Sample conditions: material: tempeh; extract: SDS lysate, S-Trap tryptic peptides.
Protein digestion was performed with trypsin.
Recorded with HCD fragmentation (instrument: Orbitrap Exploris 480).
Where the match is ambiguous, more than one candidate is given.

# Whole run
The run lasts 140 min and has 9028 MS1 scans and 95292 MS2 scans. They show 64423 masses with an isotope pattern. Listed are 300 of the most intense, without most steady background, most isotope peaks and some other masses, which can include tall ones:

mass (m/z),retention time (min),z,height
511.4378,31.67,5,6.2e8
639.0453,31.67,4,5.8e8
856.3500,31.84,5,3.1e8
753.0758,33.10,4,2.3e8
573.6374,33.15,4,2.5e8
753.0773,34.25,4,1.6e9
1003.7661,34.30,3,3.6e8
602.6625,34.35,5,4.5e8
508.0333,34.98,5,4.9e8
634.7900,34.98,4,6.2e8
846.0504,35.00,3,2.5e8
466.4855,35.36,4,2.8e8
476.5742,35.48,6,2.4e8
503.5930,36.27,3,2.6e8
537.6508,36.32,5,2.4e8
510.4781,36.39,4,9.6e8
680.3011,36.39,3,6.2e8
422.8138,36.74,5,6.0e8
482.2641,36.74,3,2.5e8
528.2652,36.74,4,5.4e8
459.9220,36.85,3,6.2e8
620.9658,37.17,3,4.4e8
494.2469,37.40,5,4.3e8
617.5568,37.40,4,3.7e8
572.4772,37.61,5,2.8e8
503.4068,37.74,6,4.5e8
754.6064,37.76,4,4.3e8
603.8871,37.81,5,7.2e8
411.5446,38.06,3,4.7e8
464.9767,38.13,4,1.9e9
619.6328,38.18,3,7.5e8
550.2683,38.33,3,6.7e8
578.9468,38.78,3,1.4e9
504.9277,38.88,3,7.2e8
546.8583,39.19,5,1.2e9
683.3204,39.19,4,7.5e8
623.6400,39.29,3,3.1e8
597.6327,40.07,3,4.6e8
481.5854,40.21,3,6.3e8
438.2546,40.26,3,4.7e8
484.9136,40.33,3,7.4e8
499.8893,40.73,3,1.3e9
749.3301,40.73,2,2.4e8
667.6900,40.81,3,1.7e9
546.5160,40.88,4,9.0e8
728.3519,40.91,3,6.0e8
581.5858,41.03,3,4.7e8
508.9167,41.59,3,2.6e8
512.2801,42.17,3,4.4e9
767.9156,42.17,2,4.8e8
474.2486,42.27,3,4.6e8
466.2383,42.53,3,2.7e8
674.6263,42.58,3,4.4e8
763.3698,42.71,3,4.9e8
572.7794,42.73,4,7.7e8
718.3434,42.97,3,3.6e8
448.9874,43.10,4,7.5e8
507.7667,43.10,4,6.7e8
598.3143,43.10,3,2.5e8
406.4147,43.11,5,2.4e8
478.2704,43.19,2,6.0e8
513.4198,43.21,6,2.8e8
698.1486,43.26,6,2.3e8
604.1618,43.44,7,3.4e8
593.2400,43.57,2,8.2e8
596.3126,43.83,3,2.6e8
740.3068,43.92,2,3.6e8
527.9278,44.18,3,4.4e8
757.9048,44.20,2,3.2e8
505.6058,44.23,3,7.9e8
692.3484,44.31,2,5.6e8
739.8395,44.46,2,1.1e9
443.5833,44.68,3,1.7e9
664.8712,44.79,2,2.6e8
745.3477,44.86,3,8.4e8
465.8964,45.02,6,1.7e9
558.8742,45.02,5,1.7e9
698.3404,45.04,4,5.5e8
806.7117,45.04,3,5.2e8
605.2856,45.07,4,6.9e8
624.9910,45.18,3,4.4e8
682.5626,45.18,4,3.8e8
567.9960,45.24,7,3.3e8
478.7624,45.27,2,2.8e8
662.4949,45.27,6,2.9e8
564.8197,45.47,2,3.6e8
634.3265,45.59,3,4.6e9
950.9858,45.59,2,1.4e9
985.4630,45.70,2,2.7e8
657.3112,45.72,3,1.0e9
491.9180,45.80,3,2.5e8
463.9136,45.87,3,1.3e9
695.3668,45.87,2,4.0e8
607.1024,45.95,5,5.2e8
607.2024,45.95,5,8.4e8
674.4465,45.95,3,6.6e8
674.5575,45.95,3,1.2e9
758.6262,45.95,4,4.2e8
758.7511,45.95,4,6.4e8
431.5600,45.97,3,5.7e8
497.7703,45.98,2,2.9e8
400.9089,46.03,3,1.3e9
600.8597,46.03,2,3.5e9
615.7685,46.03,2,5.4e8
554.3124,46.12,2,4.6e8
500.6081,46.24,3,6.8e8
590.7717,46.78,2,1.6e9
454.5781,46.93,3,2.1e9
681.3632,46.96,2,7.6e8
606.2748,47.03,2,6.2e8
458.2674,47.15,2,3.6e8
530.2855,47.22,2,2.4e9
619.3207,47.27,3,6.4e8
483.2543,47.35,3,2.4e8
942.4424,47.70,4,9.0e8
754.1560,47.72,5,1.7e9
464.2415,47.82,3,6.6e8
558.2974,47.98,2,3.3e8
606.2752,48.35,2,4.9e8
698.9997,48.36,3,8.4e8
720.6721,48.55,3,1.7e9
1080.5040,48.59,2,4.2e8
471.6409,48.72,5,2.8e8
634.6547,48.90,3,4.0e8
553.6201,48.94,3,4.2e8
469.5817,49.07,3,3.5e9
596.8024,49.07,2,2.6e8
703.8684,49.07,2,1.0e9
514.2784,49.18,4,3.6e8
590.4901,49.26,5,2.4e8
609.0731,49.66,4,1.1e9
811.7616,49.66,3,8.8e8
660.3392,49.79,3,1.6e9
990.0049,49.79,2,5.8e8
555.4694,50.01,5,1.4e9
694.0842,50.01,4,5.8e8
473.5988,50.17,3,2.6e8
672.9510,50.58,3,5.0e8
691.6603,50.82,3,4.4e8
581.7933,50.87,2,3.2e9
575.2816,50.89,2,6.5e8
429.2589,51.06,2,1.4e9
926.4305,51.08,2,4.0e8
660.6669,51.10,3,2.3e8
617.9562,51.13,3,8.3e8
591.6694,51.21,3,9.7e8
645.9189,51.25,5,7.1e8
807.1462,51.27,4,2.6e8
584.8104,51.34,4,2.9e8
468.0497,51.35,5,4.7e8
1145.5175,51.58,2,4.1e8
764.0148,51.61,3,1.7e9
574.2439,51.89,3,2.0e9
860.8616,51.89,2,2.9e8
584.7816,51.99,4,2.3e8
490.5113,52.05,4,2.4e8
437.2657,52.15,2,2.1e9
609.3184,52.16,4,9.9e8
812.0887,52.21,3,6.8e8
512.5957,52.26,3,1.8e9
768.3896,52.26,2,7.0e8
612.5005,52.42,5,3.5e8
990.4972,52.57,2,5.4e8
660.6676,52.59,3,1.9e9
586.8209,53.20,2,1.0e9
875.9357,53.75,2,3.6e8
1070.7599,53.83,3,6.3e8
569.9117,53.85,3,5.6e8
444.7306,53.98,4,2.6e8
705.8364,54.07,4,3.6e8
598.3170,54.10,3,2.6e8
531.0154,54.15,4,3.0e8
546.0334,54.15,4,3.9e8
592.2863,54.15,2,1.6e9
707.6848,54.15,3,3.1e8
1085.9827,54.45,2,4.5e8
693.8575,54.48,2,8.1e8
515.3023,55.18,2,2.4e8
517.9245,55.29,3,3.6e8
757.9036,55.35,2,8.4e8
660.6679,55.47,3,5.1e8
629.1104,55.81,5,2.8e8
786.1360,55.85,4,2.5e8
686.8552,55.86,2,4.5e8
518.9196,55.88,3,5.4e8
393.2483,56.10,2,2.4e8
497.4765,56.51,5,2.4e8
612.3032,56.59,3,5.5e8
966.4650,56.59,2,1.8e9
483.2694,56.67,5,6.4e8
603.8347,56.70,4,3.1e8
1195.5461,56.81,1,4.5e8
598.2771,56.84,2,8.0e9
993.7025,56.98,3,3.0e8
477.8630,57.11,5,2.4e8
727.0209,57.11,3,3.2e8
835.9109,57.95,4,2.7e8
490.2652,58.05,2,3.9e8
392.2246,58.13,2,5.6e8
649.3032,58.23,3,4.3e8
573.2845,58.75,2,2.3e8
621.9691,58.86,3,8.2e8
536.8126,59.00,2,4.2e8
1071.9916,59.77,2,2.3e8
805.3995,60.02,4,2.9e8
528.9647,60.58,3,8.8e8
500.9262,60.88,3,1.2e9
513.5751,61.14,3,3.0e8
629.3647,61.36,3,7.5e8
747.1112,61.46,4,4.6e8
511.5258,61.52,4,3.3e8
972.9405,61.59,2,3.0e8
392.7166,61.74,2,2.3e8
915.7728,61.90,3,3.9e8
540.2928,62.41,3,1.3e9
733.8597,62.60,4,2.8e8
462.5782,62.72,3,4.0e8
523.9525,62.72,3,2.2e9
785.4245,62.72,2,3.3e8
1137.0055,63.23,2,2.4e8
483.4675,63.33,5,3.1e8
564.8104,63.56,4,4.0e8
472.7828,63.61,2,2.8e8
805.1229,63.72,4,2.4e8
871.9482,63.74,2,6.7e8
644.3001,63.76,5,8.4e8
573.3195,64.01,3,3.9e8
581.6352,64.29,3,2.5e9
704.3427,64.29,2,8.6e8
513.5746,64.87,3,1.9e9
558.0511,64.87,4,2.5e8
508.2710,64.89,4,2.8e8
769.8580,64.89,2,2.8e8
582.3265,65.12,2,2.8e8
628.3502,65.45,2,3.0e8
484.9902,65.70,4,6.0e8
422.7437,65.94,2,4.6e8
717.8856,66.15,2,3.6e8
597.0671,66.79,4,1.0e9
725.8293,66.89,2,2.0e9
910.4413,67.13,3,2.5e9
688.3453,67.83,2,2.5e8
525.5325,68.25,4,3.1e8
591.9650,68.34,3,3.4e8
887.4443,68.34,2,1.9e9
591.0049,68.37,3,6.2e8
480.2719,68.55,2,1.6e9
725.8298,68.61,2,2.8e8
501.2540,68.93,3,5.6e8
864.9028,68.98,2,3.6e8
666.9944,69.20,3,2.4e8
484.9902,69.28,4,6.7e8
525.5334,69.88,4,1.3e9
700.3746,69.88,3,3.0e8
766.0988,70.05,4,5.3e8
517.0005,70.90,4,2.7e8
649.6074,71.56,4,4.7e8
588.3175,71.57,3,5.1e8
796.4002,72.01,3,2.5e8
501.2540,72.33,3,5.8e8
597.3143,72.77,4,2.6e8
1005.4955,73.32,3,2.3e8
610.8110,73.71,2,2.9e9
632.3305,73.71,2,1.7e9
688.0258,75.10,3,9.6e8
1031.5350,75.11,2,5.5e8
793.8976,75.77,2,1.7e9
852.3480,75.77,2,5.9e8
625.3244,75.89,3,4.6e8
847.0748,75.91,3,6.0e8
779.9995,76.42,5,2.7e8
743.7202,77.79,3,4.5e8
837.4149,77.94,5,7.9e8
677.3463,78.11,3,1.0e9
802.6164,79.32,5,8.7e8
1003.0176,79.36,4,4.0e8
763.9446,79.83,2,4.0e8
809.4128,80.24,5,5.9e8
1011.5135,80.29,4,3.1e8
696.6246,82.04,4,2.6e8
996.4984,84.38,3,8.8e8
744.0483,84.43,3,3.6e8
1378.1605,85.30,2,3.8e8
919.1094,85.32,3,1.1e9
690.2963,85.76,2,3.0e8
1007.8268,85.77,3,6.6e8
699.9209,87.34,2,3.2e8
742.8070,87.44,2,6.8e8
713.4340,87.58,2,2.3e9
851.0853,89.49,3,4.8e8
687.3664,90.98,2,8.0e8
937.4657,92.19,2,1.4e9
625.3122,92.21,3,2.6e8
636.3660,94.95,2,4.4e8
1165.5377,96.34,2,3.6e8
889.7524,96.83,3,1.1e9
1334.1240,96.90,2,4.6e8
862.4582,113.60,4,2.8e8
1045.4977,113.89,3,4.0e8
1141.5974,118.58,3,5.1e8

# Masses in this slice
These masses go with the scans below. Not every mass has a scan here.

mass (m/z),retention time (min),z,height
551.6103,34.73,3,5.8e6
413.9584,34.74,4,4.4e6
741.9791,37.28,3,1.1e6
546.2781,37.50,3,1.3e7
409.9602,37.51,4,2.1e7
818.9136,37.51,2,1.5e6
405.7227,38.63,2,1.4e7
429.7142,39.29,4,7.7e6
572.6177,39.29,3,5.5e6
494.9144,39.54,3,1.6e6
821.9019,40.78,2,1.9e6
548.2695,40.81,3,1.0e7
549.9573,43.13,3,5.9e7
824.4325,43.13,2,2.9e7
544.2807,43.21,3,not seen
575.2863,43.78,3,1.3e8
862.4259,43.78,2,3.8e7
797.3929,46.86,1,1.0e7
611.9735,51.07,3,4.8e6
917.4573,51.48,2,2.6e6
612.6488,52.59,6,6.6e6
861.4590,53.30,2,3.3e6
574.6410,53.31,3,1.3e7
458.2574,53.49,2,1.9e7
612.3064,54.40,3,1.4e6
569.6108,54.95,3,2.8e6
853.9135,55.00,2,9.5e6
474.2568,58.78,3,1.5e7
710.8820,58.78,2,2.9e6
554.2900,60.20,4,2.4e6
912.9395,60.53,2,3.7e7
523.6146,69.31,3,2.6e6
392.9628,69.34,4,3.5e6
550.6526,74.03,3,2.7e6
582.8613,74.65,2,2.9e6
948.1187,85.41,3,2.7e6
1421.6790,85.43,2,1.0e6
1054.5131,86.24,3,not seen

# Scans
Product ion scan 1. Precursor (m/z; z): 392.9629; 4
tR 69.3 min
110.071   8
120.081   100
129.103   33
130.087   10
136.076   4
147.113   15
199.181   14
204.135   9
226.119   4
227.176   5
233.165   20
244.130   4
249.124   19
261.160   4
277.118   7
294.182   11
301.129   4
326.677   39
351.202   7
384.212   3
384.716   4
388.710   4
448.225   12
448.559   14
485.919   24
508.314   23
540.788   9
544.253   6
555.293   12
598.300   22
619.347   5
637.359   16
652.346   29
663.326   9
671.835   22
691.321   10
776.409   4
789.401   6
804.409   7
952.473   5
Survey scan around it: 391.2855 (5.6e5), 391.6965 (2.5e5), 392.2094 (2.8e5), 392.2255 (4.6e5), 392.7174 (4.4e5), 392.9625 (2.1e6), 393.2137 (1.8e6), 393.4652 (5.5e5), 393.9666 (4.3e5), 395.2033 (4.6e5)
Leading candidate: ILFDKYHPGFFGK
Certainty: almost certain, 99%
Explained peaks:
- y1, 147.113
- y2, 204.135
- y3, 351.202
- y5, 555.293
- y6, 652.346
- y6^2, 326.677
- y7, 789.401
- y8, 952.473
- y9^2, 540.788
- y10^2, 598.300
- y11^2, 671.835
- y11^3, 448.225
- y12^3, 485.919
- b2, 227.176
- y1-H2O, 129.103
- y1-NH3, 130.087
- y11-NH3^2, 663.326
- a2, 199.181
- precursor-NH3^4, 388.710
- internal LF-CO, 233.165
- internal DK, 244.130
- internal LF, 261.160
- internal YH, 301.129
- internal DKYH, 544.253
- immonium H, 110.071
- immonium F, 120.081
- immonium Y, 136.076
- y11^3 13C, 448.559

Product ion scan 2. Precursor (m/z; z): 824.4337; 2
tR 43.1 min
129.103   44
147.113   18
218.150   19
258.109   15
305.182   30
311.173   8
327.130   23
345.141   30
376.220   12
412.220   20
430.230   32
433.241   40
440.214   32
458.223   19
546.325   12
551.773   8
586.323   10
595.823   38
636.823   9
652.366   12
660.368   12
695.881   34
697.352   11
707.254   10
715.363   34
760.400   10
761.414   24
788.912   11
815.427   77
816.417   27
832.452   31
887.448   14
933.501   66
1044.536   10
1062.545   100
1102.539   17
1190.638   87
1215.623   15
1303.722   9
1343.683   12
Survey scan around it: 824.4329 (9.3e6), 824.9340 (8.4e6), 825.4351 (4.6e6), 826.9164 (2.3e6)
Leading candidate: AGESIKETATNIGASAK
Certainty: almost certain, 99%
Explained peaks:
- y1, 147.113
- y2, 218.150
- y3, 305.182
- y4, 376.220
- y5, 433.241
- y6, 546.325
- y7, 660.368
- y8, 761.414
- y9, 832.452
- y10, 933.501
- y11, 1062.545
- y12, 1190.638
- y12^2, 595.823
- y13, 1303.722
- y13^2, 652.366
- y14^2, 695.881
- y15^2, 760.400
- y16^2, 788.912
- b3, 258.109
- b4, 345.141
- b5, 458.223
- b6, 586.323
- b7, 715.363
- b8, 816.417
- b9, 887.448
- b11, 1102.539
- b11^2, 551.773
- b12, 1215.623
- b13^2, 636.823
- b14, 1343.683
- y1-H2O, 129.103
- y11-H2O, 1044.536
- b4-H2O, 327.130
- b5-H2O, 440.214
- b7-H2O, 697.352
- a5, 430.230
- precursor-H2O^2, 815.427

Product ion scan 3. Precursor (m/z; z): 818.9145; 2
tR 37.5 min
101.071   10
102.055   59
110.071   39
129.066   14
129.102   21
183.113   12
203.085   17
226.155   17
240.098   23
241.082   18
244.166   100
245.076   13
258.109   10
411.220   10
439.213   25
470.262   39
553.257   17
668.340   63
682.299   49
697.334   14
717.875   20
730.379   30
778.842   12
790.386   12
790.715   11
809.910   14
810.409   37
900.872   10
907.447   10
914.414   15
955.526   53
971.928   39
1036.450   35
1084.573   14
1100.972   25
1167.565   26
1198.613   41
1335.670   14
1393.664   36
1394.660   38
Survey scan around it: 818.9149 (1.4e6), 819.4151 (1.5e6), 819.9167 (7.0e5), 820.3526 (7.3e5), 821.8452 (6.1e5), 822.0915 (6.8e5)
Leading candidate: MAVHNEPKPYPEPK
Certainty: almost certain, 99%
Explained peaks:
- y2, 244.166
- y4, 470.262
- y6, 730.379
- y8, 955.526
- y9, 1084.573
- y10, 1198.613
- y11, 1335.670
- y11^2, 668.340
- y12^2, 717.875
- b2, 203.085
- b4, 439.213
- b5, 553.257
- b6, 682.299
- b8, 907.447
- b10, 1167.565
- b12, 1393.664
- b12^2, 697.334
- y1-H2O, 129.102
- y2-H2O, 226.155
- a4, 411.220
- precursor-H2O^2, 809.910
- immonium E, 102.055
- immonium H, 110.071
- b12 13C, 1394.660

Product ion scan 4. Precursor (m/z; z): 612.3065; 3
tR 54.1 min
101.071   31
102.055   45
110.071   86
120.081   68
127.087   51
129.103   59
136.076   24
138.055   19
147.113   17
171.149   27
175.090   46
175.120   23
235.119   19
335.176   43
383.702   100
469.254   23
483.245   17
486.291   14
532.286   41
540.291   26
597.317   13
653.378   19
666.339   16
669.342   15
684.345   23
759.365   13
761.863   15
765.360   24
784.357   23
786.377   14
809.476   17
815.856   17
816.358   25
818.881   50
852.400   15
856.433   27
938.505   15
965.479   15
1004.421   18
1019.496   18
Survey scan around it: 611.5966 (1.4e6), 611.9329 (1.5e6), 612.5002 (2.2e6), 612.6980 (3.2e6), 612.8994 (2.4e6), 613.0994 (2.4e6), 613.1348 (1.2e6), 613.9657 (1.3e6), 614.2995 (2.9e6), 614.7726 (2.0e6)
Leading candidate: VVNC[+57.0215]QGN[+0.9840]AVFDGELRR
Certainty: less likely, 30%
Alternative assignments: VVNC[+57.0215]Q[+0.9840]GNAVFDGELRR (less likely, 10%); none of these (about even, 60%)
The doubt is over which residue is modified.
Explained peaks under the best match:
- y1, 175.120
- y13^2, 761.863
- y14^2, 818.881
- a2, 171.149
- immonium Q, 101.071
- immonium E, 102.055
- immonium F, 120.081

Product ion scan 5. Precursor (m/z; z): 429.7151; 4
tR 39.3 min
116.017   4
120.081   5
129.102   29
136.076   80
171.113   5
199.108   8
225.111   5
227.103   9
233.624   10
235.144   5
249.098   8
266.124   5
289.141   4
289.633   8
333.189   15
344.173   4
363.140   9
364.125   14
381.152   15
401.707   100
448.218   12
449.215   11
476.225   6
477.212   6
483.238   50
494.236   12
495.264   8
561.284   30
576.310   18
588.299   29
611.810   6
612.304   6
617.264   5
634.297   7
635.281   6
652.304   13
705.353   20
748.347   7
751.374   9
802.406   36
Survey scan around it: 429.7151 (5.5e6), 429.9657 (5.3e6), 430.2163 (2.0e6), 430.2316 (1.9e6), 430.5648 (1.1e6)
Leading candidate: QHDITGVYPEKDTGR
Certainty: almost certain, 99%
Explained peaks:
- y3, 333.189
- y4, 448.218
- y5, 576.310
- y6, 705.353
- y7, 802.406
- y7^2, 401.707
- y8^2, 483.238
- y10^2, 561.284
- y11^2, 611.810
- b2, 266.124
- b3, 381.152
- b4, 494.236
- b6, 652.304
- b7, 751.374
- y6-H2O^2, 344.173
- b2-NH3, 249.098
- b3-H2O, 363.140
- b3-NH3, 364.125
- b4-H2O, 476.225
- b4-NH3, 477.212
- b5-H2O^2, 289.141
- b5-NH3^2, 289.633
- b6-H2O, 634.297
- b6-NH3, 635.281
- internal PE-CO, 199.108
- internal PE, 227.103
- immonium Y, 136.076

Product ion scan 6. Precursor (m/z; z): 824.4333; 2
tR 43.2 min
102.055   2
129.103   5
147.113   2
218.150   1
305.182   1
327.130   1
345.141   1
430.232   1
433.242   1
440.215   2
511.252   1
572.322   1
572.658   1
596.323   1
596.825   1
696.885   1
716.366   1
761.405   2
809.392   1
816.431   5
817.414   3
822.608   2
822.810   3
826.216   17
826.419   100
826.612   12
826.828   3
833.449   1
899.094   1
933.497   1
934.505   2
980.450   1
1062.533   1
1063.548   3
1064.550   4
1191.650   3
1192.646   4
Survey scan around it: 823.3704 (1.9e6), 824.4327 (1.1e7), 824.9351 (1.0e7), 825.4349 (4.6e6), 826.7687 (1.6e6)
Same precursor as scan 2 and at about the same time. The peaks in common include scan 2's b4, y1, y2, y3, y5, y8, y10 and y11.
Leading candidate: AGESIKETATNIGASAK
Certainty: highly likely, 90%
Explained peaks:
- y1, 147.113
- y2, 218.150
- y3, 305.182
- y5, 433.242
- y8, 761.405
- y10, 933.497
- y11, 1062.533
- b4, 345.141
- y1-H2O, 129.103
- b4-H2O, 327.130
- b5-H2O, 440.215
- immonium E, 102.055

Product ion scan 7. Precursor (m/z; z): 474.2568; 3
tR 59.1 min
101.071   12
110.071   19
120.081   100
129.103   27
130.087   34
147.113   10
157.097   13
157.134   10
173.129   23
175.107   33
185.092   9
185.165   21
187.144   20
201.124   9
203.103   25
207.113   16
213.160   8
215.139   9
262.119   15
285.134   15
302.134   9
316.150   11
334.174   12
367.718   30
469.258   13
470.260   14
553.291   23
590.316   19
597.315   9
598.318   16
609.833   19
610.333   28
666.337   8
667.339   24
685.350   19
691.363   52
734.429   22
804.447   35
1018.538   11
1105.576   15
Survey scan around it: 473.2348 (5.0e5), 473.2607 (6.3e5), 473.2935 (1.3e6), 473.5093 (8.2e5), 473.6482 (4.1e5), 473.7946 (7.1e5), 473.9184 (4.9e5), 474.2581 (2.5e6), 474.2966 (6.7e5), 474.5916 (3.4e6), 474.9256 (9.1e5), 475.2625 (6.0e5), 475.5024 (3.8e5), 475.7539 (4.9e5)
Leading candidate: TTLSDVLTDAKEK
Certainty: almost certain, 99%
Explained peaks:
- y1, 147.113
- y5, 590.316
- y6, 691.363
- y7, 804.447
- y9, 1018.538
- y10, 1105.576
- y10^2, 553.291
- y11^2, 609.833
- b2, 203.103
- y1-H2O, 129.103
- y1-NH3, 130.087
- b2-H2O, 185.092
- a2, 175.107
- internal SDV, 302.134
- internal LSD, 316.150
- y11^2 13C, 610.333

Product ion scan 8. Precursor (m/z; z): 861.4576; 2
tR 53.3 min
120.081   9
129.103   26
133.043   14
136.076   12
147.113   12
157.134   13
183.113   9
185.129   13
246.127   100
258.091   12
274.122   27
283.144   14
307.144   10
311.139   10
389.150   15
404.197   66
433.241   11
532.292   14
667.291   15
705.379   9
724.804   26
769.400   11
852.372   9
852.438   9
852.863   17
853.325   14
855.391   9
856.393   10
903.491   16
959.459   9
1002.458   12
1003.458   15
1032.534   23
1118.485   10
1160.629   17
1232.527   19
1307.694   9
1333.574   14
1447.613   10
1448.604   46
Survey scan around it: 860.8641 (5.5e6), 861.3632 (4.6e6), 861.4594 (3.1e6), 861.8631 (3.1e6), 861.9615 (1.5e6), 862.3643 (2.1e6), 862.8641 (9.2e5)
Leading candidate: AIETFKETAANIGASAK
Certainty: highly likely, 90%
Explained peaks:
- y1, 147.113
- y5, 433.241
- y10, 903.491
- y11, 1032.534
- y12, 1160.629
- y13, 1307.694
- y15^2, 769.400
- b2, 185.129
- y1-H2O, 129.103
- a2, 157.134
- immonium F, 120.081
Probably mixed in: C[+57.0215]LDTNDFC[+57.0215]YKPC[+57.0215]K/2 at m/z 860.86, with b2 274.122, y2 307.144, b3 389.150, y3 404.197, y4 532.292, y6 855.391, y7 1002.458

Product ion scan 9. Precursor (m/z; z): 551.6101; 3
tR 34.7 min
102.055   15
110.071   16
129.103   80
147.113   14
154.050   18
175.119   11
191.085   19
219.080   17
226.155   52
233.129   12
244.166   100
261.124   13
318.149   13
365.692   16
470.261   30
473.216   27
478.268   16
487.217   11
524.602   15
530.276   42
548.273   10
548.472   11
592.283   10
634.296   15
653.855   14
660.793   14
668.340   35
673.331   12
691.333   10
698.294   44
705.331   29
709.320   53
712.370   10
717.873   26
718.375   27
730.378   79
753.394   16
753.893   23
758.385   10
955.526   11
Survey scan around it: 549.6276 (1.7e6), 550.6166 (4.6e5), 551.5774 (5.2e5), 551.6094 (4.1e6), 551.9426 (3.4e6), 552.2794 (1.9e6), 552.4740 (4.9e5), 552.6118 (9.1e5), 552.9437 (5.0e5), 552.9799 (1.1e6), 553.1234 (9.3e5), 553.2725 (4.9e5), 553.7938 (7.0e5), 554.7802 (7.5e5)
Against scan 3, the neutral mass is about 15.99 Da heavier. Recurring here: scan 3's y2, y4, y6, y8, y11^2 and y12^2. Shifted by that mass, divided by the ion's charge: that scan's b2 to 219.080, b6 to 698.294, b12^2 to 705.331.
Leading candidate: M[+15.9949]AVHNEPKPYPEPK
Certainty: almost certain, 99%
Explained peaks:
- y1, 147.113
- y2, 244.166
- y4, 470.261
- y6, 730.378
- y6^2, 365.692
- y8, 955.526
- y8^2, 478.268
- y11^2, 668.340
- y12^2, 717.873
- y13^2, 753.394
- b2, 219.080
- b3, 318.149
- b6, 698.294
- b10^2, 592.283
- b12^2, 705.331
- y1-H2O, 129.103
- y2-H2O, 226.155
- y6-H2O, 712.370
- b6-CH4SO, 634.296
- a2, 191.085
- precursor-CH4SO^3, 530.276
- internal PY-CO, 233.129
- internal PY, 261.124
- internal PYPE, 487.217
- immonium E, 102.055
- immonium H, 110.071
- y12^2 13C, 718.375
- y13^2 13C, 753.893

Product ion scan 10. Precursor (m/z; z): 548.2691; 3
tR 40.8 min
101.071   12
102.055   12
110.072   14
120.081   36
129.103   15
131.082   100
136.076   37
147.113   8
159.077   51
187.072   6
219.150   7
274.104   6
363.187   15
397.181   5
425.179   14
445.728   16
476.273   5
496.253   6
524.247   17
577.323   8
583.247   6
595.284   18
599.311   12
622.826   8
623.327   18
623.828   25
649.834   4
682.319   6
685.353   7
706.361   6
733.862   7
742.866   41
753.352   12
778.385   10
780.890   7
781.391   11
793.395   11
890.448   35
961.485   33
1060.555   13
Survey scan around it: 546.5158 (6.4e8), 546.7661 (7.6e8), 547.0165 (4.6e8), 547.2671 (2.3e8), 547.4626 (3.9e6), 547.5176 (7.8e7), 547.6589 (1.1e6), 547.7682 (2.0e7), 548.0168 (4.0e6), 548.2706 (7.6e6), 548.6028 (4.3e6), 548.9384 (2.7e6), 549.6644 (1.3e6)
Leading candidate: SADATHVAPSETISEK
Certainty: almost certain, 99%
Explained peaks:
- y1, 147.113
- y3, 363.187
- y4, 476.273
- y5, 577.323
- y6, 706.361
- y7, 793.395
- y8, 890.448
- y8^2, 445.728
- y9, 961.485
- y10, 1060.555
- y11^2, 599.311
- y12^2, 649.834
- y13^2, 685.353
- y14^2, 742.866
- y15^2, 778.385
- b2, 159.077
- b3, 274.104
- b6, 583.247
- b7, 682.319
- b8, 753.352
- y1-H2O, 129.103
- y14-H2O^2, 733.862
- a2, 131.082
- internal AD, 187.072
- internal DATH, 425.179
- immonium E, 102.055
- immonium H, 110.072

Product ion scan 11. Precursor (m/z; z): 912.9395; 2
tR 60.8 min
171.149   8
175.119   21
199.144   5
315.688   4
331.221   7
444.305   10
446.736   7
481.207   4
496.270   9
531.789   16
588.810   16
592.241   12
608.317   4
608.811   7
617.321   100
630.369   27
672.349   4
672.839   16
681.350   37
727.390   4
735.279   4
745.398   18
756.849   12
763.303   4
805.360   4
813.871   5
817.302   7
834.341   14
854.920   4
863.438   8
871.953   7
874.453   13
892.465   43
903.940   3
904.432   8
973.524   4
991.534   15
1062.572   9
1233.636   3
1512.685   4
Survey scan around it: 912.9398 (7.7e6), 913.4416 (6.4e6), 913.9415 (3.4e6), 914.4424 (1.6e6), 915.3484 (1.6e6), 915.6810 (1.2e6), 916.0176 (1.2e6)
Leading candidate: VVNC[+47.9847]QGNAVFDGELRR
Certainty: highly likely, 90%
Explained peaks:
- y1, 175.119
- y2, 331.221
- y3, 444.305
- y5, 630.369
- y6, 745.398
- y7, 892.465
- y8, 991.534
- y8^2, 496.270
- y9, 1062.572
- y9^2, 531.789
- y10^2, 588.810
- y11, 1233.636
- y11^2, 617.321
- y12^2, 681.350
- y13, 1512.685
- y13^2, 756.849
- y14^2, 813.871
- b2, 199.144
- b5, 592.241
- b7, 763.303
- b8, 834.341
- y6-H2O, 727.390
- y7-H2O, 874.453
- y8-H2O, 973.524
- y11-H2O^2, 608.317
- y11-NH3^2, 608.811
- y12-H2O^2, 672.349
- y12-NH3^2, 672.839
- y14-NH3^2, 805.360
- a2, 171.149
- precursor-H2O^2, 903.940
- precursor-NH3^2, 904.432

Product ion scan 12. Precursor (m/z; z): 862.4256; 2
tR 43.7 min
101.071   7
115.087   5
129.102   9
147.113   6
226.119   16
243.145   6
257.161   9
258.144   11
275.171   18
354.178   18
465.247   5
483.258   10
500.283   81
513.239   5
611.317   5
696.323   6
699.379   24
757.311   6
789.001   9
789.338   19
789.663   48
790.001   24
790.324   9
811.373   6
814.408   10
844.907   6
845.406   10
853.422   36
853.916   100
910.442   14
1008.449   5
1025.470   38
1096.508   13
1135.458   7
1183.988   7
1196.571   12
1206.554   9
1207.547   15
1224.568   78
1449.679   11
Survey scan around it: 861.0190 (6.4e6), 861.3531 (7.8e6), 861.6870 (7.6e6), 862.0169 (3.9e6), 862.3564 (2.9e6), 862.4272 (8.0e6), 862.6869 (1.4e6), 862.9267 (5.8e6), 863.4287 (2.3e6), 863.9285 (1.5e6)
Leading candidate: QRESYFVDAQPQQK
Certainty: almost certain, 99%
Explained peaks:
- y1, 147.113
- y2, 275.171
- y4, 500.283
- y6, 699.379
- y7, 814.408
- b6, 811.373
- b7, 910.442
- b8, 1025.470
- b8^2, 513.239
- b9, 1096.508
- b10, 1224.568
- b12, 1449.679
- y1-H2O, 129.102
- y2-H2O, 257.161
- y2-NH3, 258.144
- y4-NH3, 483.258
- y5-NH3, 611.317
- b8-NH3, 1008.449
- b10-H2O, 1206.554
- b10-NH3, 1207.547
- a1, 101.071
- a10, 1196.571
- precursor-H2O^2, 853.422
- precursor-NH3^2, 853.916
- internal QP, 226.119
- internal QPQ, 354.178

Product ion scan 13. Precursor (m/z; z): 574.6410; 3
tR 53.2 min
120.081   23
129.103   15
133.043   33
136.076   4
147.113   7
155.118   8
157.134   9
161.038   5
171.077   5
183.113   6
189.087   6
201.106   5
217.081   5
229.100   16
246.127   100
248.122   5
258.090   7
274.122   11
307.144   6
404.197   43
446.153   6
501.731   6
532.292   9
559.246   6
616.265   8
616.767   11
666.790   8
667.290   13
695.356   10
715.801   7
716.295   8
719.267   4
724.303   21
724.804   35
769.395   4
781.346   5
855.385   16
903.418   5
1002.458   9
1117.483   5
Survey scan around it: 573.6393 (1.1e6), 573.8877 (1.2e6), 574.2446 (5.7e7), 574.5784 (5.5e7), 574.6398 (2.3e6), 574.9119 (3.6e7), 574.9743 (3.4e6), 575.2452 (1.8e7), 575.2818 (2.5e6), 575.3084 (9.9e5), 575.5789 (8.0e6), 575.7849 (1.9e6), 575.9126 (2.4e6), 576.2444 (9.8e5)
Leading candidate: AIETFKETAANIGASAK
Certainty: about even, 60%
Alternative assignments: none of these (about even, 40%)
Explained peaks:
- y1, 147.113
- y15^2, 769.395
- y1-H2O, 129.103
- a2, 157.134
- immonium F, 120.081
Probably mixed in: C[+57.0215]LDTNDFC[+57.0215]YKPC[+57.0215]K/3 at m/z 574.24, with b2 274.122, y2 307.144, y3 404.197, y4 532.292, y5 695.356, b6 719.267, y6 855.385, y7 1002.458, y8 1117.483

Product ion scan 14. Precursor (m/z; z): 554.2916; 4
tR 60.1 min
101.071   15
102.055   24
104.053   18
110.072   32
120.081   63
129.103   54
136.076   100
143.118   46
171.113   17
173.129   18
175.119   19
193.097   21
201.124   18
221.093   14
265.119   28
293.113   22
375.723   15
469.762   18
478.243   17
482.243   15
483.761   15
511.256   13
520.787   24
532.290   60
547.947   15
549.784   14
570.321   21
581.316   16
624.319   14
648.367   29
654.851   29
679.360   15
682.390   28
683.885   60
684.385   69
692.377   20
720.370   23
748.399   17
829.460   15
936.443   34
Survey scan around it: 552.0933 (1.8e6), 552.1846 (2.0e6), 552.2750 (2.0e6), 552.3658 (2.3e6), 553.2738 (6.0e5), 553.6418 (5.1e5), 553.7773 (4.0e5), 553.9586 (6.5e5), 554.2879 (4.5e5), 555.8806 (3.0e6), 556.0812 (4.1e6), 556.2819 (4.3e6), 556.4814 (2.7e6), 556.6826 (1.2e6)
Leading candidate: SLLRPDFHVSAQNC[+57.0215]WVRK picked at isotope +1
Certainty: highly likely, 85%
Alternative assignments: none of these (less likely, 15%)
Explained peaks:
- y5, 748.399
- y10^2, 624.319
- y12^3, 511.256
- b2, 201.124
- b6, 682.390
- b7, 829.460
- b8^2, 483.761
- y1-H2O, 129.103
- a2, 173.129
- precursor-NH3^4, 549.784
- immonium Q, 101.071
- immonium H, 110.072
- immonium F, 120.081

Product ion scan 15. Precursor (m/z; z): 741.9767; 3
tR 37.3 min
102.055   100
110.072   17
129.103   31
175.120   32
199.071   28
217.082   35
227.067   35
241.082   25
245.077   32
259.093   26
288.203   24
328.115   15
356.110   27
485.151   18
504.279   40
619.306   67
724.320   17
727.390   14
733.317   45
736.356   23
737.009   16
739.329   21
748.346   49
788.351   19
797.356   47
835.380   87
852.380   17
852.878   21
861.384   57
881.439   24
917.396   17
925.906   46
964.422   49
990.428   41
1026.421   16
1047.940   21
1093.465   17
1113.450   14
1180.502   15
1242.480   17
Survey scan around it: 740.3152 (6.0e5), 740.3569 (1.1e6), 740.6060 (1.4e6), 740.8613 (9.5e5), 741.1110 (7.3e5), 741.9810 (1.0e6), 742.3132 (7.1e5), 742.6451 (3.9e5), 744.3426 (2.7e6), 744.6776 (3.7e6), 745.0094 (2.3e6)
Leading candidate: EDEEQQRESEESEDSELR
Certainty: almost certain, 99%
Explained peaks:
- y1, 175.120
- y2, 288.203
- y4, 504.279
- y5, 619.306
- y6, 748.346
- y7, 835.380
- y8, 964.422
- y9, 1093.465
- y10, 1180.502
- y13^2, 797.356
- y14^2, 861.384
- y15^2, 925.906
- y16^2, 990.428
- y17^2, 1047.940
- b2, 245.077
- y12-H2O^2, 724.320
- y13-H2O^2, 788.351
- y14-H2O^2, 852.380
- y14-NH3^2, 852.878
- y15-NH3^2, 917.396
- b2-H2O, 227.067
- b3-H2O, 356.110
- b4-H2O, 485.151
- b8-H2O, 1026.421
- b9-H2O, 1113.450
- b10-H2O, 1242.480
- a1, 102.055
- a2, 217.082
- internal EE-H2O, 241.082
- internal EE, 259.093

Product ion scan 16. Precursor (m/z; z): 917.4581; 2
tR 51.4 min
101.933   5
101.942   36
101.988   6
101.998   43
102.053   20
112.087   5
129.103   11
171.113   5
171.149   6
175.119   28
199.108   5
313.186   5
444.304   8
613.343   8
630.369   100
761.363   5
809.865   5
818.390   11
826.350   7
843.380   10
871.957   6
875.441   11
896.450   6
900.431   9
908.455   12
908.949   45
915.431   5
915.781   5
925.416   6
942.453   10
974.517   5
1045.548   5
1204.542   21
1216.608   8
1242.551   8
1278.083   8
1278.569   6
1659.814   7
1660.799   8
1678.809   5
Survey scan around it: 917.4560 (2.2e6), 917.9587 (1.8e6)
Against scan 11, this peptide measures about 9.04 Da heavier. The peaks in common include that scan's y1, y3 and y5. Moved by the same mass, divided by the ion's charge: that scan's b8 to 843.380, y13^2 to 761.363, y14^2 to 818.390.
Leading candidate: VVNC[+57.0215]QGNAVFDGELRR
Certainty: highly likely, 90%
Explained peaks:
- y1, 175.119
- y3, 444.304
- y5, 630.369
- y13^2, 761.363
- y14^2, 818.390
- b3, 313.186
- b8, 843.380
- b9, 942.453
- b11, 1204.542
- b15, 1659.814
- y5-NH3, 613.343
- y7-NH3, 875.441
- y8-NH3, 974.517
- y9-NH3, 1045.548
- y11-NH3, 1216.608
- y14-NH3^2, 809.865
- b8-NH3, 826.350
- b9-NH3, 925.416
- a2, 171.149
- precursor-H2O^2, 908.455
- precursor-NH3^2, 908.949
- internal AV, 171.113
- immonium R-NH3, 112.087

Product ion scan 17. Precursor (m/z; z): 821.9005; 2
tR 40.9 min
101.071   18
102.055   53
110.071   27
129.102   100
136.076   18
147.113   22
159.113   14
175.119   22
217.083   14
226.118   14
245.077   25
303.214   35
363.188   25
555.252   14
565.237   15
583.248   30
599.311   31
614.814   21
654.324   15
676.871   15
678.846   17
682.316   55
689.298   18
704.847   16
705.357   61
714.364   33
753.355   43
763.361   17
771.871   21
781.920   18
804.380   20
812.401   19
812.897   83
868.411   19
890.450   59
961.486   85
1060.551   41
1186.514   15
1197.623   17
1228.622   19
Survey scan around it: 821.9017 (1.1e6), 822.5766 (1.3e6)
Same neutral mass as scan 10, at another charge and at about the same time. Shared peaks include scan 10's b7, b8, y1, y3, y8, y9, y10 and y11^2.
Leading candidate: SADATHVAPSETISEK
Certainty: highly likely, 90%
Explained peaks:
- y1, 147.113
- y3, 363.188
- y8, 890.450
- y9, 961.486
- y10, 1060.551
- y11, 1197.623
- y11^2, 599.311
- b6, 583.248
- b7, 682.316
- b8, 753.355
- y1-H2O, 129.102
- b6-H2O, 565.237
- a6, 555.252
- a7, 654.324
- precursor-H2O^2, 812.897
- internal SE, 217.083
- immonium E, 102.055
- immonium H, 110.071

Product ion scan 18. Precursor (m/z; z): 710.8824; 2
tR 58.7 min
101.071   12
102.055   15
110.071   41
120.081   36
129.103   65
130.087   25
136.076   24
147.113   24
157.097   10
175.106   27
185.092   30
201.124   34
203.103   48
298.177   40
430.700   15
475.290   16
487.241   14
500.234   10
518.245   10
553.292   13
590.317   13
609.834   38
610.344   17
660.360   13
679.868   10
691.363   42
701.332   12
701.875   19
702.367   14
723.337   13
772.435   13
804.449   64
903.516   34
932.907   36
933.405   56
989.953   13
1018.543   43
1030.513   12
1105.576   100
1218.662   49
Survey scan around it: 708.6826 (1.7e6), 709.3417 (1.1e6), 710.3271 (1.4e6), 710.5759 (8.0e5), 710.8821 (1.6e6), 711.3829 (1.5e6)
Same neutral mass as scan 7, in a different charge state and at about the same time. Recurring here: that scan's y1, y5, y6, y7, y9, y10, y10^2 and y11^2.
Leading candidate: TTLSDVLTDAKEK
Certainty: almost certain, 99%
Explained peaks:
- y1, 147.113
- y4, 475.290
- y5, 590.317
- y6, 691.363
- y7, 804.449
- y8, 903.516
- y9, 1018.543
- y10, 1105.576
- y10^2, 553.292
- y11, 1218.662
- y11^2, 609.834
- y12^2, 660.360
- b2, 203.103
- b5, 518.245
- y1-H2O, 129.103
- y1-NH3, 130.087
- b2-H2O, 185.092
- b3-H2O, 298.177
- b5-H2O, 500.234
- a2, 175.106
- precursor-H2O^2, 701.875
- precursor-NH3^2, 702.367
- internal LS, 201.124
- immonium E, 102.055

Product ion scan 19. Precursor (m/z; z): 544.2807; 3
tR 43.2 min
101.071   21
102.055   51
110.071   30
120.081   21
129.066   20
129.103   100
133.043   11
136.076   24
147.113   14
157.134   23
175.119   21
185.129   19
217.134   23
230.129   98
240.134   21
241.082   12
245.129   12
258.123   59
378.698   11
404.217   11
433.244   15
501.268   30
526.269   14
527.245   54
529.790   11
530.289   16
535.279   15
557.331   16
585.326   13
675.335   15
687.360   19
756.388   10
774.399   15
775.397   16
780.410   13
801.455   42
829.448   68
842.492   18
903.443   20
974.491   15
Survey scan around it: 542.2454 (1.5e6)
Leading candidate: AGESIKETATN[-17.0265]IGASAK
Certainty: less likely, 35%
Alternative assignments: none of these (more likely than not, 65%)
Explained peaks:
- y1, 147.113
- y5, 433.244
- y14^2, 687.360
- y16^2, 780.410
- b2, 129.066
- y1-H2O, 129.103
- a2, 101.071
- immonium E, 102.055

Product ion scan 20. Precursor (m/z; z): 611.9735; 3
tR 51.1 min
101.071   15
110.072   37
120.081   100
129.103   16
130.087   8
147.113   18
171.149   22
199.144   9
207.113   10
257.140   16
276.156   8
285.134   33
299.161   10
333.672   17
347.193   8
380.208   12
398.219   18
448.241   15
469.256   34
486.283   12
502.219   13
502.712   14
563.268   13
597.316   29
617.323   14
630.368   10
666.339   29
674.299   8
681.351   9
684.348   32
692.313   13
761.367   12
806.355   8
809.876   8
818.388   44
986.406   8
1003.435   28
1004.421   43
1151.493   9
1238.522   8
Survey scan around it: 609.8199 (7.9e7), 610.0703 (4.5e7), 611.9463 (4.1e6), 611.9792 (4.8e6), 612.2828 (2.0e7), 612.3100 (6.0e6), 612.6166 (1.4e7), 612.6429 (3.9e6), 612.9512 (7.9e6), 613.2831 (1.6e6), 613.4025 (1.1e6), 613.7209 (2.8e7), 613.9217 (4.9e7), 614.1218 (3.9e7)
Same neutral mass as scan 16, at another charge and at about the same time. Recurring here: scan 16's y5, y13^2 and y14^2.
Leading candidate: VVNC[+57.0215]QGNAVFDGELRR
Certainty: highly likely, 90%
Explained peaks:
- y5, 630.368
- y11^2, 617.323
- y12^2, 681.351
- y13^2, 761.367
- y14^2, 818.388
- b2, 199.144
- y14-NH3^2, 809.876
- a2, 171.149
- immonium Q, 101.071
- immonium F, 120.081

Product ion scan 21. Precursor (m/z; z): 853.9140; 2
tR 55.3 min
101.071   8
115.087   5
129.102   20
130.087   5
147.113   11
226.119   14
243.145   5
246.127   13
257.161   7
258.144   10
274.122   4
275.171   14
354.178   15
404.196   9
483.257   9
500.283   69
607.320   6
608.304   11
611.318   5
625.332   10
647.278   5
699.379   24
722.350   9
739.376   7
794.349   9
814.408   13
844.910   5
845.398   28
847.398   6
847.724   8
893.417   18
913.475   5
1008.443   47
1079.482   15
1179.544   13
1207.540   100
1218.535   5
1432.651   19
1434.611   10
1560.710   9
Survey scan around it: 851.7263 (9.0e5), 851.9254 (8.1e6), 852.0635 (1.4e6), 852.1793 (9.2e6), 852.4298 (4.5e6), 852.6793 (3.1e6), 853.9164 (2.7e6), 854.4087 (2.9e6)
Relative to scan 12, this peptide measures about 17.02 Da lighter. The peaks in common include that scan's y1, y2, y4, y6 and y7. Moved by the same mass: that scan's b6 to 794.349, b7 to 893.417, b8 to 1008.443, b9 to 1079.482, b10 to 1207.540.
Leading candidate: [-17.0265]-QRESYFVDAQPQQK
Certainty: almost certain, 99%
Explained peaks:
- y1, 147.113
- y2, 275.171
- y4, 500.283
- y6, 699.379
- y7, 814.408
- y8, 913.475
- b5, 647.278
- b6, 794.349
- b7, 893.417
- b8, 1008.443
- b9, 1079.482
- b10, 1207.540
- b12, 1432.651
- b13, 1560.710
- y1-H2O, 129.102
- y1-NH3, 130.087
- y2-H2O, 257.161
- y2-NH3, 258.144
- y4-NH3, 483.257
- y5-NH3, 611.318
- a10, 1179.544
- precursor-H2O^2, 844.910
- precursor-NH3^2, 845.398
- internal QP, 226.119
- internal QPQ, 354.178
- immonium Q, 101.071

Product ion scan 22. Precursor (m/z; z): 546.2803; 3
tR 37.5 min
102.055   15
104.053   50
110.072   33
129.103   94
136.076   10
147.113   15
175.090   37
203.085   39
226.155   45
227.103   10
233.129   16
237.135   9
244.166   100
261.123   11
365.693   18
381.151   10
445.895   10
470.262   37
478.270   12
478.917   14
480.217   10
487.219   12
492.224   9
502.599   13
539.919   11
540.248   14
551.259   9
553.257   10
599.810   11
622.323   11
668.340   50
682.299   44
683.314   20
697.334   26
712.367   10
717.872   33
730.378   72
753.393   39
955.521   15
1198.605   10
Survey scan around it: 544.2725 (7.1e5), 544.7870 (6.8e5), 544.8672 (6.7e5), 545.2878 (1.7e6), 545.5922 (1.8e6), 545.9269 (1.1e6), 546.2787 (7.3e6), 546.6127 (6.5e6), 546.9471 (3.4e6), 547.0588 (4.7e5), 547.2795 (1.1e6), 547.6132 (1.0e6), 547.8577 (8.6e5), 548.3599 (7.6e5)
The same neutral mass as scan 3, at another charge and at about the same time. The peaks in common include that scan's b12^2, y2, y4, y6, y8, y10, y11^2 and y12^2.
Leading candidate: MAVHNEPKPYPEPK
Certainty: almost certain, 99%
Explained peaks:
- y1, 147.113
- y2, 244.166
- y4, 470.262
- y6, 730.378
- y6^2, 365.693
- y8, 955.521
- y8^2, 478.270
- y10, 1198.605
- y10^2, 599.810
- y11^2, 668.340
- y11^3, 445.895
- y12^2, 717.872
- y12^3, 478.917
- y13^2, 753.393
- y13^3, 502.599
- b2, 203.085
- b5, 553.257
- b6, 682.299
- b12^2, 697.334
- y1-H2O, 129.103
- y2-H2O, 226.155
- y6-H2O, 712.367
- a2, 175.090
- internal EP, 227.103
- internal PY-CO, 233.129
- internal VH, 237.135
- internal PY, 261.123
- internal HNE, 381.151
- internal PYPE, 487.219
- immonium E, 102.055
- immonium M, 104.053
- immonium H, 110.072
- immonium Y, 136.076

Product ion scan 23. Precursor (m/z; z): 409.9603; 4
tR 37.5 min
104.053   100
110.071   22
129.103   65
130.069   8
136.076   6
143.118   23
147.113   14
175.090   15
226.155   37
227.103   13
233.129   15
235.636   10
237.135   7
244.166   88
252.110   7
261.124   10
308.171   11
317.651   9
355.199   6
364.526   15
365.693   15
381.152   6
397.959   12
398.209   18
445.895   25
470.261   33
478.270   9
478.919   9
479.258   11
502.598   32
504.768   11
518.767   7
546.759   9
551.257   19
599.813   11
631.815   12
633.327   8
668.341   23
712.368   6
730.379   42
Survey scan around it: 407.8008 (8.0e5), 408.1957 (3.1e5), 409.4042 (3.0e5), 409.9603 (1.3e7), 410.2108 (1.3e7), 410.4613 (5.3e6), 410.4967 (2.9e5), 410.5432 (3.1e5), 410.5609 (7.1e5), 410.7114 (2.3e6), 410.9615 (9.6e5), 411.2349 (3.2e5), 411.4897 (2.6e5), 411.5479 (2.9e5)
The same neutral mass as scan 3, at another charge and at about the same time. Recurring here: scan 3's y2, y4, y6 and y11^2.
Leading candidate: MAVHNEPKPYPEPK
Certainty: almost certain, 99%
Explained peaks:
- y1, 147.113
- y2, 244.166
- y4, 470.261
- y4^2, 235.636
- y5, 633.327
- y6, 730.379
- y6^2, 365.693
- y8^2, 478.270
- y10^2, 599.813
- y11^2, 668.341
- y11^3, 445.895
- y12^3, 478.919
- y13^3, 502.598
- y1-H2O, 129.103
- y2-H2O, 226.155
- y3-H2O, 355.199
- y6-H2O, 712.368
- a2, 175.090
- internal EP, 227.103
- internal PY-CO, 233.129
- internal VH, 237.135
- internal HN, 252.110
- internal PY, 261.124
- internal AVH, 308.171
- internal HNE, 381.152
- immonium M, 104.053
- immonium H, 110.071
- immonium Y, 136.076
- y12^3 13C, 479.258

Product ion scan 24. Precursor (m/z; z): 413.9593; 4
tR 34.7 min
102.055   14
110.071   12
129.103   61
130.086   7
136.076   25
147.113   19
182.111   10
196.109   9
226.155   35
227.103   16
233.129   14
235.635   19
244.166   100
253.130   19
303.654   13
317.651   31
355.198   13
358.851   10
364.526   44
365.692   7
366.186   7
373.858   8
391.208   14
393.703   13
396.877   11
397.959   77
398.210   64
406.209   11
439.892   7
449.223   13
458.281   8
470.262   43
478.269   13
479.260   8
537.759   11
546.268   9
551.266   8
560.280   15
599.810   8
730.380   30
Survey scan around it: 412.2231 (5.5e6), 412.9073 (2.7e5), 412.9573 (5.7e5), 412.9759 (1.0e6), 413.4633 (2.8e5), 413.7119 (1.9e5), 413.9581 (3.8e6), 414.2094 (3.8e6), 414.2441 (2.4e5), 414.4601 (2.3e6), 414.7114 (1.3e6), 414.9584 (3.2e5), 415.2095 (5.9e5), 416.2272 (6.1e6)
Same neutral mass as scan 9, in a different charge state and at about the same time. The peaks in common include scan 9's y1, y2, y4, y6, y6^2 and y8^2.
Leading candidate: M[+15.9949]AVHNEPKPYPEPK
Certainty: highly likely, 90%
Explained peaks:
- y1, 147.113
- y2, 244.166
- y4, 470.262
- y4^2, 235.635
- y6, 730.380
- y6^2, 365.692
- y8^2, 478.269
- y10^2, 599.810
- y1-H2O, 129.103
- y1-NH3, 130.086
- y2-H2O, 226.155
- y3-H2O, 355.198
- b4-CH4SO, 391.208
- precursor-CH4SO^4, 397.959
- immonium E, 102.055
- immonium H, 110.071
- immonium Y, 136.076
- precursor-CH4SO^4 13C, 398.210

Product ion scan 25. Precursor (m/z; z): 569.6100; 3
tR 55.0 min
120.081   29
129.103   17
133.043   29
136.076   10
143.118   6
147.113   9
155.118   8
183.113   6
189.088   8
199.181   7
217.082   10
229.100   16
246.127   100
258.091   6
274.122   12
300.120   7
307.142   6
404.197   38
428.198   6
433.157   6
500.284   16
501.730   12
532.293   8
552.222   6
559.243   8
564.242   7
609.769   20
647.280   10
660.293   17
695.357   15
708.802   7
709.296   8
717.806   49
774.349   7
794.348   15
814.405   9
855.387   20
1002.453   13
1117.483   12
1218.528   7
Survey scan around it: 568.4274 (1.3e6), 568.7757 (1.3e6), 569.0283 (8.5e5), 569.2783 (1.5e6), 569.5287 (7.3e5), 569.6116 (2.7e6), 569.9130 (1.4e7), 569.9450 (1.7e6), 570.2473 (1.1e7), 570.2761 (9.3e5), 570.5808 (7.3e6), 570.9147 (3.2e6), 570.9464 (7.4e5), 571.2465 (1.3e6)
The same neutral mass as scan 21, at another charge and at about the same time. Recurring here: scan 21's b5, b6, y1, y4 and y7.
Leading candidate: [-17.0265]-QRESYFVDAQPQQK
Certainty: highly likely, 90%
Explained peaks:
- y1, 147.113
- y4, 500.284
- y7, 814.405
- b5, 647.280
- b6, 794.348
- y1-H2O, 129.103
- immonium F, 120.081
- immonium Y, 136.076
Probably mixed in: C[+57.0215]LDTTDFC[+57.0215]YKPC[+57.0215]K/3 at m/z 569.91, with b2 274.122, y2 307.142, y3 404.197, y4 532.293, y5 695.357, y6 855.387, y7 1002.453, y8 1117.483, y9 1218.528

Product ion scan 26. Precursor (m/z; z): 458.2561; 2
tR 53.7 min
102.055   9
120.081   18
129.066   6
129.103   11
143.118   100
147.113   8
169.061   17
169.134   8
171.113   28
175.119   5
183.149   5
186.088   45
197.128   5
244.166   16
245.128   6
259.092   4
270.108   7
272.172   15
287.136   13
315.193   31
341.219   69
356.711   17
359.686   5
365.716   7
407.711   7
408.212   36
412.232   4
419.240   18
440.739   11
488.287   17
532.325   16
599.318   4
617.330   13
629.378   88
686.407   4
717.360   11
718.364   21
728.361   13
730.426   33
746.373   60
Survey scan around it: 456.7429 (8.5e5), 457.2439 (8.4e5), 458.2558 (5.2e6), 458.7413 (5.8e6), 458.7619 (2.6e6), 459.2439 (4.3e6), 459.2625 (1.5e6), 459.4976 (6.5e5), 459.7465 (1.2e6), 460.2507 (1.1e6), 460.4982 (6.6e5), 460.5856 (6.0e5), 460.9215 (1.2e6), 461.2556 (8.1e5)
Leading candidate: GQTPLFPR
Certainty: highly likely, 95%
Explained peaks:
- y1, 175.119
- y2, 272.172
- y3, 419.240
- y4, 532.325
- y5, 629.378
- y5^2, 315.193
- y6, 730.426
- y6^2, 365.716
- b2, 186.088
- b3, 287.136
- y6-H2O^2, 356.711
- b2-NH3, 169.061
- b3-NH3, 270.108
- internal FP, 245.128
- immonium F, 120.081

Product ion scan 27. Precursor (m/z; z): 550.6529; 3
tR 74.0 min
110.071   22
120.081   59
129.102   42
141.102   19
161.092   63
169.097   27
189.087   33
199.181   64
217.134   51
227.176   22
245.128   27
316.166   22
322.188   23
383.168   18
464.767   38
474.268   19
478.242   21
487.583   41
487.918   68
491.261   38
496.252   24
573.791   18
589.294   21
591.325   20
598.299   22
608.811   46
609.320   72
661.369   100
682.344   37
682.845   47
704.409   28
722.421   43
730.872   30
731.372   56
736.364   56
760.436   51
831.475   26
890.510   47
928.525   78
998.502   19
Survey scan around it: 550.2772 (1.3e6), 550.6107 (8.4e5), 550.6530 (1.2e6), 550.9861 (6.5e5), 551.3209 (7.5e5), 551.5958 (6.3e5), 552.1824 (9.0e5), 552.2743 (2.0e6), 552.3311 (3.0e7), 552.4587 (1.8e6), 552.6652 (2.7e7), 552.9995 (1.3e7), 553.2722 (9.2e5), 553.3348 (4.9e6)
Leading candidate: LLSGHTIPAVGLGTWK
Certainty: highly likely, 90%
Explained peaks:
- y4, 491.261
- y6, 661.369
- y7, 760.436
- y8, 831.475
- y9, 928.525
- y9^2, 464.767
- b2, 227.176
- b7, 722.421
- b9, 890.510
- y1-H2O, 129.102
- y2-NH3, 316.166
- b6-H2O, 591.325
- b7-H2O, 704.409
- a2, 199.181
- internal SGHT, 383.168
- immonium H, 110.071

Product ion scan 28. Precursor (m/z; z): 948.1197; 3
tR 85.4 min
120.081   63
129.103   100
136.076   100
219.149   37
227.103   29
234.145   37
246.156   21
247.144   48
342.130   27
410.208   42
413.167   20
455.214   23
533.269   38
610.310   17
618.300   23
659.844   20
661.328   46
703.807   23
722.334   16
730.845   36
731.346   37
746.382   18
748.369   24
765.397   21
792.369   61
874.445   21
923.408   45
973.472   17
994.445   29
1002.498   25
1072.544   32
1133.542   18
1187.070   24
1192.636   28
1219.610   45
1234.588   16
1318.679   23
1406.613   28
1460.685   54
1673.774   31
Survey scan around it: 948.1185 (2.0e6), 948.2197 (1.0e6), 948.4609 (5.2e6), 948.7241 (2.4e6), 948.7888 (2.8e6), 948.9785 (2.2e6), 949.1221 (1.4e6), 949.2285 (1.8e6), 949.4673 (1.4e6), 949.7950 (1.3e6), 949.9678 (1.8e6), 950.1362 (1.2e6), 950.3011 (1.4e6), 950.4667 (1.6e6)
Leading candidate: VFYLAGNPDIEYPETMQQQQQQKS
Certainty: highly likely, 90%
Explained peaks:
- y2, 234.145
- y6, 746.382
- y7, 874.445
- y8, 1002.498
- y9, 1133.542
- y10, 1234.588
- y12, 1460.685
- y12^2, 730.845
- b2, 247.144
- b3, 410.208
- b7, 765.397
- b11, 1219.610
- y12-NH3^2, 722.334
- b7-NH3, 748.369
- b10-H2O, 1072.544
- a2, 219.149
- internal PE, 227.103
- internal PDIE, 455.214
- immonium F, 120.081
- immonium Y, 136.076
- y12^2 13C, 731.346

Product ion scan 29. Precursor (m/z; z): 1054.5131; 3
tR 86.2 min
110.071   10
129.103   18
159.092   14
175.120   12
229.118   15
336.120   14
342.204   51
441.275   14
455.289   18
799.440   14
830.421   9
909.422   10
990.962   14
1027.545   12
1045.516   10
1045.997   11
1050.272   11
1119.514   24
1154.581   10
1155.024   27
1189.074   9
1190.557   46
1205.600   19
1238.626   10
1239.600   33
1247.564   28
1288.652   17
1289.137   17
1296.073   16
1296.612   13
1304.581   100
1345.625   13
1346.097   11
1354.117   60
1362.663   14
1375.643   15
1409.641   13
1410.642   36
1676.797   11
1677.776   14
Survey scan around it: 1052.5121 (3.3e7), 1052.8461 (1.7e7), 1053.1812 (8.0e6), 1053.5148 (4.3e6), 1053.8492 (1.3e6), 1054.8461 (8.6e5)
Leading candidate: IDILVNNAAEQYEC[+57.0215]GTVEDIDEPRLER
Certainty: almost certain, 99%
Explained peaks:
- y1, 175.120
- y6, 799.440
- y8, 1027.545
- y15^2, 909.422
- y16^2, 990.962
- y18^2, 1119.514
- y19^2, 1155.024
- y20^2, 1190.557
- y21^2, 1247.564
- y22^2, 1304.581
- y23^2, 1354.117
- y24^2, 1410.642
- b2, 229.118
- b3, 342.204
- b4, 455.289
- y17-H2O^2, 1045.997
- y22-NH3^2, 1296.073
- y23-NH3^2, 1345.625
- internal DILV, 441.275

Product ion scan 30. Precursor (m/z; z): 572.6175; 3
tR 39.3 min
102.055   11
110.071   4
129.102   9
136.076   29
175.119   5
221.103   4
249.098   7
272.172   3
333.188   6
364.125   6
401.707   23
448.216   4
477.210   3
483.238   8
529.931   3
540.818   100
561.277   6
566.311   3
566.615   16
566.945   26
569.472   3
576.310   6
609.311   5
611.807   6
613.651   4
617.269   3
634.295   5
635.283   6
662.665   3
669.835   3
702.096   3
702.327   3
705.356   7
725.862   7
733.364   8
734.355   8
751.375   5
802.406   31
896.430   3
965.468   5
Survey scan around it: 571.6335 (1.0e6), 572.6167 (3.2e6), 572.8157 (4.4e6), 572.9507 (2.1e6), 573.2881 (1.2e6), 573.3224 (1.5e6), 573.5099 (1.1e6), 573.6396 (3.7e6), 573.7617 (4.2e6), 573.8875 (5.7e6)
Same neutral mass as scan 5, at another charge and at about the same time. Recurring here: scan 5's y4, y5, y6, y7, y7^2, y8^2, y10^2 and y11^2.
Leading candidate: QHDITGVYPEKDTGR
Certainty: almost certain, 99%
Explained peaks:
- y1, 175.119
- y3, 333.188
- y4, 448.216
- y5, 576.310
- y6, 705.356
- y7, 802.406
- y7^2, 401.707
- y8, 965.468
- y8^2, 483.238
- y10^2, 561.277
- y11^2, 611.807
- y13^2, 725.862
- y14^3, 529.931
- b7, 751.375
- b2-NH3, 249.098
- b3-NH3, 364.125
- b4-NH3, 477.210
- b6-H2O, 634.295
- b6-NH3, 635.283
- b7-H2O, 733.364
- b8-H2O, 896.430
- precursor-H2O^3, 566.615
- precursor-NH3^3, 566.945
- immonium E, 102.055
- immonium H, 110.071
- immonium Y, 136.076

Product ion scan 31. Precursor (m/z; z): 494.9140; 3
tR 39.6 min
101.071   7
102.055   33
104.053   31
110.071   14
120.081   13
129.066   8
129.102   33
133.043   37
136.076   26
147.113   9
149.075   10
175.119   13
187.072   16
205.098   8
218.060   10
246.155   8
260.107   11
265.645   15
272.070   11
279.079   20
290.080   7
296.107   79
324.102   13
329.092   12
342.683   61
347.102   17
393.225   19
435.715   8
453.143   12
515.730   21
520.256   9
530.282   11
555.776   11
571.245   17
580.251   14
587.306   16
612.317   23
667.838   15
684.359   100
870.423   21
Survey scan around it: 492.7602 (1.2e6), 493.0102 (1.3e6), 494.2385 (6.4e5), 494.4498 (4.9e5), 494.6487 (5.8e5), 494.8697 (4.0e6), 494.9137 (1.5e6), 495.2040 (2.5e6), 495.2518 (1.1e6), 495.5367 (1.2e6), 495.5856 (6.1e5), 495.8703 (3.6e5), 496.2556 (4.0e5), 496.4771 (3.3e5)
Leading candidate: MQLASQYKGEAEK
Certainty: highly likely, 90%
Explained peaks:
- y1, 147.113
- y9^2, 520.256
- y10^2, 555.776
- y11^2, 612.317
- b2, 260.107
- y1-H2O, 129.102
- y12-NH3^2, 667.838
- immonium Q, 101.071
- immonium E, 102.055
- immonium M, 104.053
- immonium Y, 136.076
Probably mixed in: C[+57.0215]YEC[+57.0215]GEPGHFAR/3 at m/z 494.87, with y1 175.119, y2 246.155, b2 324.102, y3 393.225, b3 453.143, y4 530.282, y5 587.306, y6 684.359, y8 870.423

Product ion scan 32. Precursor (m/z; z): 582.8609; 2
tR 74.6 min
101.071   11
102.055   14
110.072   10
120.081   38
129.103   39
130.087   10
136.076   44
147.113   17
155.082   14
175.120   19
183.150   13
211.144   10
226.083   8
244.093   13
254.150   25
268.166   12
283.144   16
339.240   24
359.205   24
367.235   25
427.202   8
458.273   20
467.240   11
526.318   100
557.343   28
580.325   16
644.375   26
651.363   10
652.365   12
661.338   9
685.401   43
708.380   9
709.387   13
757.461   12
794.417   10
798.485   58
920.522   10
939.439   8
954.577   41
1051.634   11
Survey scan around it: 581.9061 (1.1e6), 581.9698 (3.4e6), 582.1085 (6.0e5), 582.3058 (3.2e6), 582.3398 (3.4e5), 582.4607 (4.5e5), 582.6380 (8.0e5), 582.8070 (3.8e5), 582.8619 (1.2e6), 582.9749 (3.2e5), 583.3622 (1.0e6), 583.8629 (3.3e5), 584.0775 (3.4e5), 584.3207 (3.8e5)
Leading candidate: LPGVLQVVPSR
Certainty: almost certain, 99%
Explained peaks:
- y1, 175.120
- y3, 359.205
- y4, 458.273
- y5, 557.343
- y6, 685.401
- y7, 798.485
- y9, 954.577
- y10, 1051.634
- y10^2, 526.318
- b2, 211.144
- b3, 268.166
- b4, 367.235
- a2, 183.150
- a4, 339.240
- internal PG, 155.082
- internal PGV, 254.150
- immonium Q, 101.071
Probably mixed in: RFYLAGNQEQEFLK/3 at m/z 581.63, with y1 147.113, b3 467.240, b4 580.325, b5 651.363, b6 708.380

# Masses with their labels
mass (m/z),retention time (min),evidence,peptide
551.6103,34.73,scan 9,M[+15.9949]AVHNEPKPYPEPK
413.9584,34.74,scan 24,M[+15.9949]AVHNEPKPYPEPK
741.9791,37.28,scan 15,EDEEQQRESEESEDSELR
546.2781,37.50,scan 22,MAVHNEPKPYPEPK
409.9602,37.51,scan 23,MAVHNEPKPYPEPK
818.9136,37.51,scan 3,MAVHNEPKPYPEPK
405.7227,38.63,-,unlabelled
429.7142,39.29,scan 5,QHDITGVYPEKDTGR
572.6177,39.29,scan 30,QHDITGVYPEKDTGR
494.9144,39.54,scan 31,MQLASQYKGEAEK
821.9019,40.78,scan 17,SADATHVAPSETISEK
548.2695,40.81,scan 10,SADATHVAPSETISEK
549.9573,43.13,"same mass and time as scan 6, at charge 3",AGESIKETATNIGASAK
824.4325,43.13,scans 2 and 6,AGESIKETATNIGASAK
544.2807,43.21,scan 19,AGESIKETATN[-17.0265]IGASAK (only a guess)
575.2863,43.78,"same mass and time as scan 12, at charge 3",QRESYFVDAQPQQK
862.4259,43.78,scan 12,QRESYFVDAQPQQK
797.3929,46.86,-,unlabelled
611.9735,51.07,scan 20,VVNC[+57.0215]QGNAVFDGELRR
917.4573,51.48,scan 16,VVNC[+57.0215]QGNAVFDGELRR
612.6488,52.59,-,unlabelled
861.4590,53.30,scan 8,AIETFKETAANIGASAK
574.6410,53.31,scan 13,AIETFKETAANIGASAK (uncertain)
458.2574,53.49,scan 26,GQTPLFPR
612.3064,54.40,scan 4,VVNC[+57.0215]QGN[+0.9840]AVFDGELRR (only a guess)
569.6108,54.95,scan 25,[-17.0265]-QRESYFVDAQPQQK
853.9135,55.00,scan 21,[-17.0265]-QRESYFVDAQPQQK
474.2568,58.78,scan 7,TTLSDVLTDAKEK
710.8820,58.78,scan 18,TTLSDVLTDAKEK
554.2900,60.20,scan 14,SLLRPDFHVSAQNC[+57.0215]WVRK picked at isotope +1
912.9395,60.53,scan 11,VVNC[+47.9847]QGNAVFDGELRR
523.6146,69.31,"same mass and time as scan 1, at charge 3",ILFDKYHPGFFGK
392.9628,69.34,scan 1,ILFDKYHPGFFGK
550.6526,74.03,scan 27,LLSGHTIPAVGLGTWK
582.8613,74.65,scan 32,LPGVLQVVPSR
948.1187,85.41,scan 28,VFYLAGNPDIEYPETMQQQQQQKS
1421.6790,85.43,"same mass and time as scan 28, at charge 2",VFYLAGNPDIEYPETMQQQQQQKS
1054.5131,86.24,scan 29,IDILVNNAAEQYEC[+57.0215]GTVEDIDEPRLER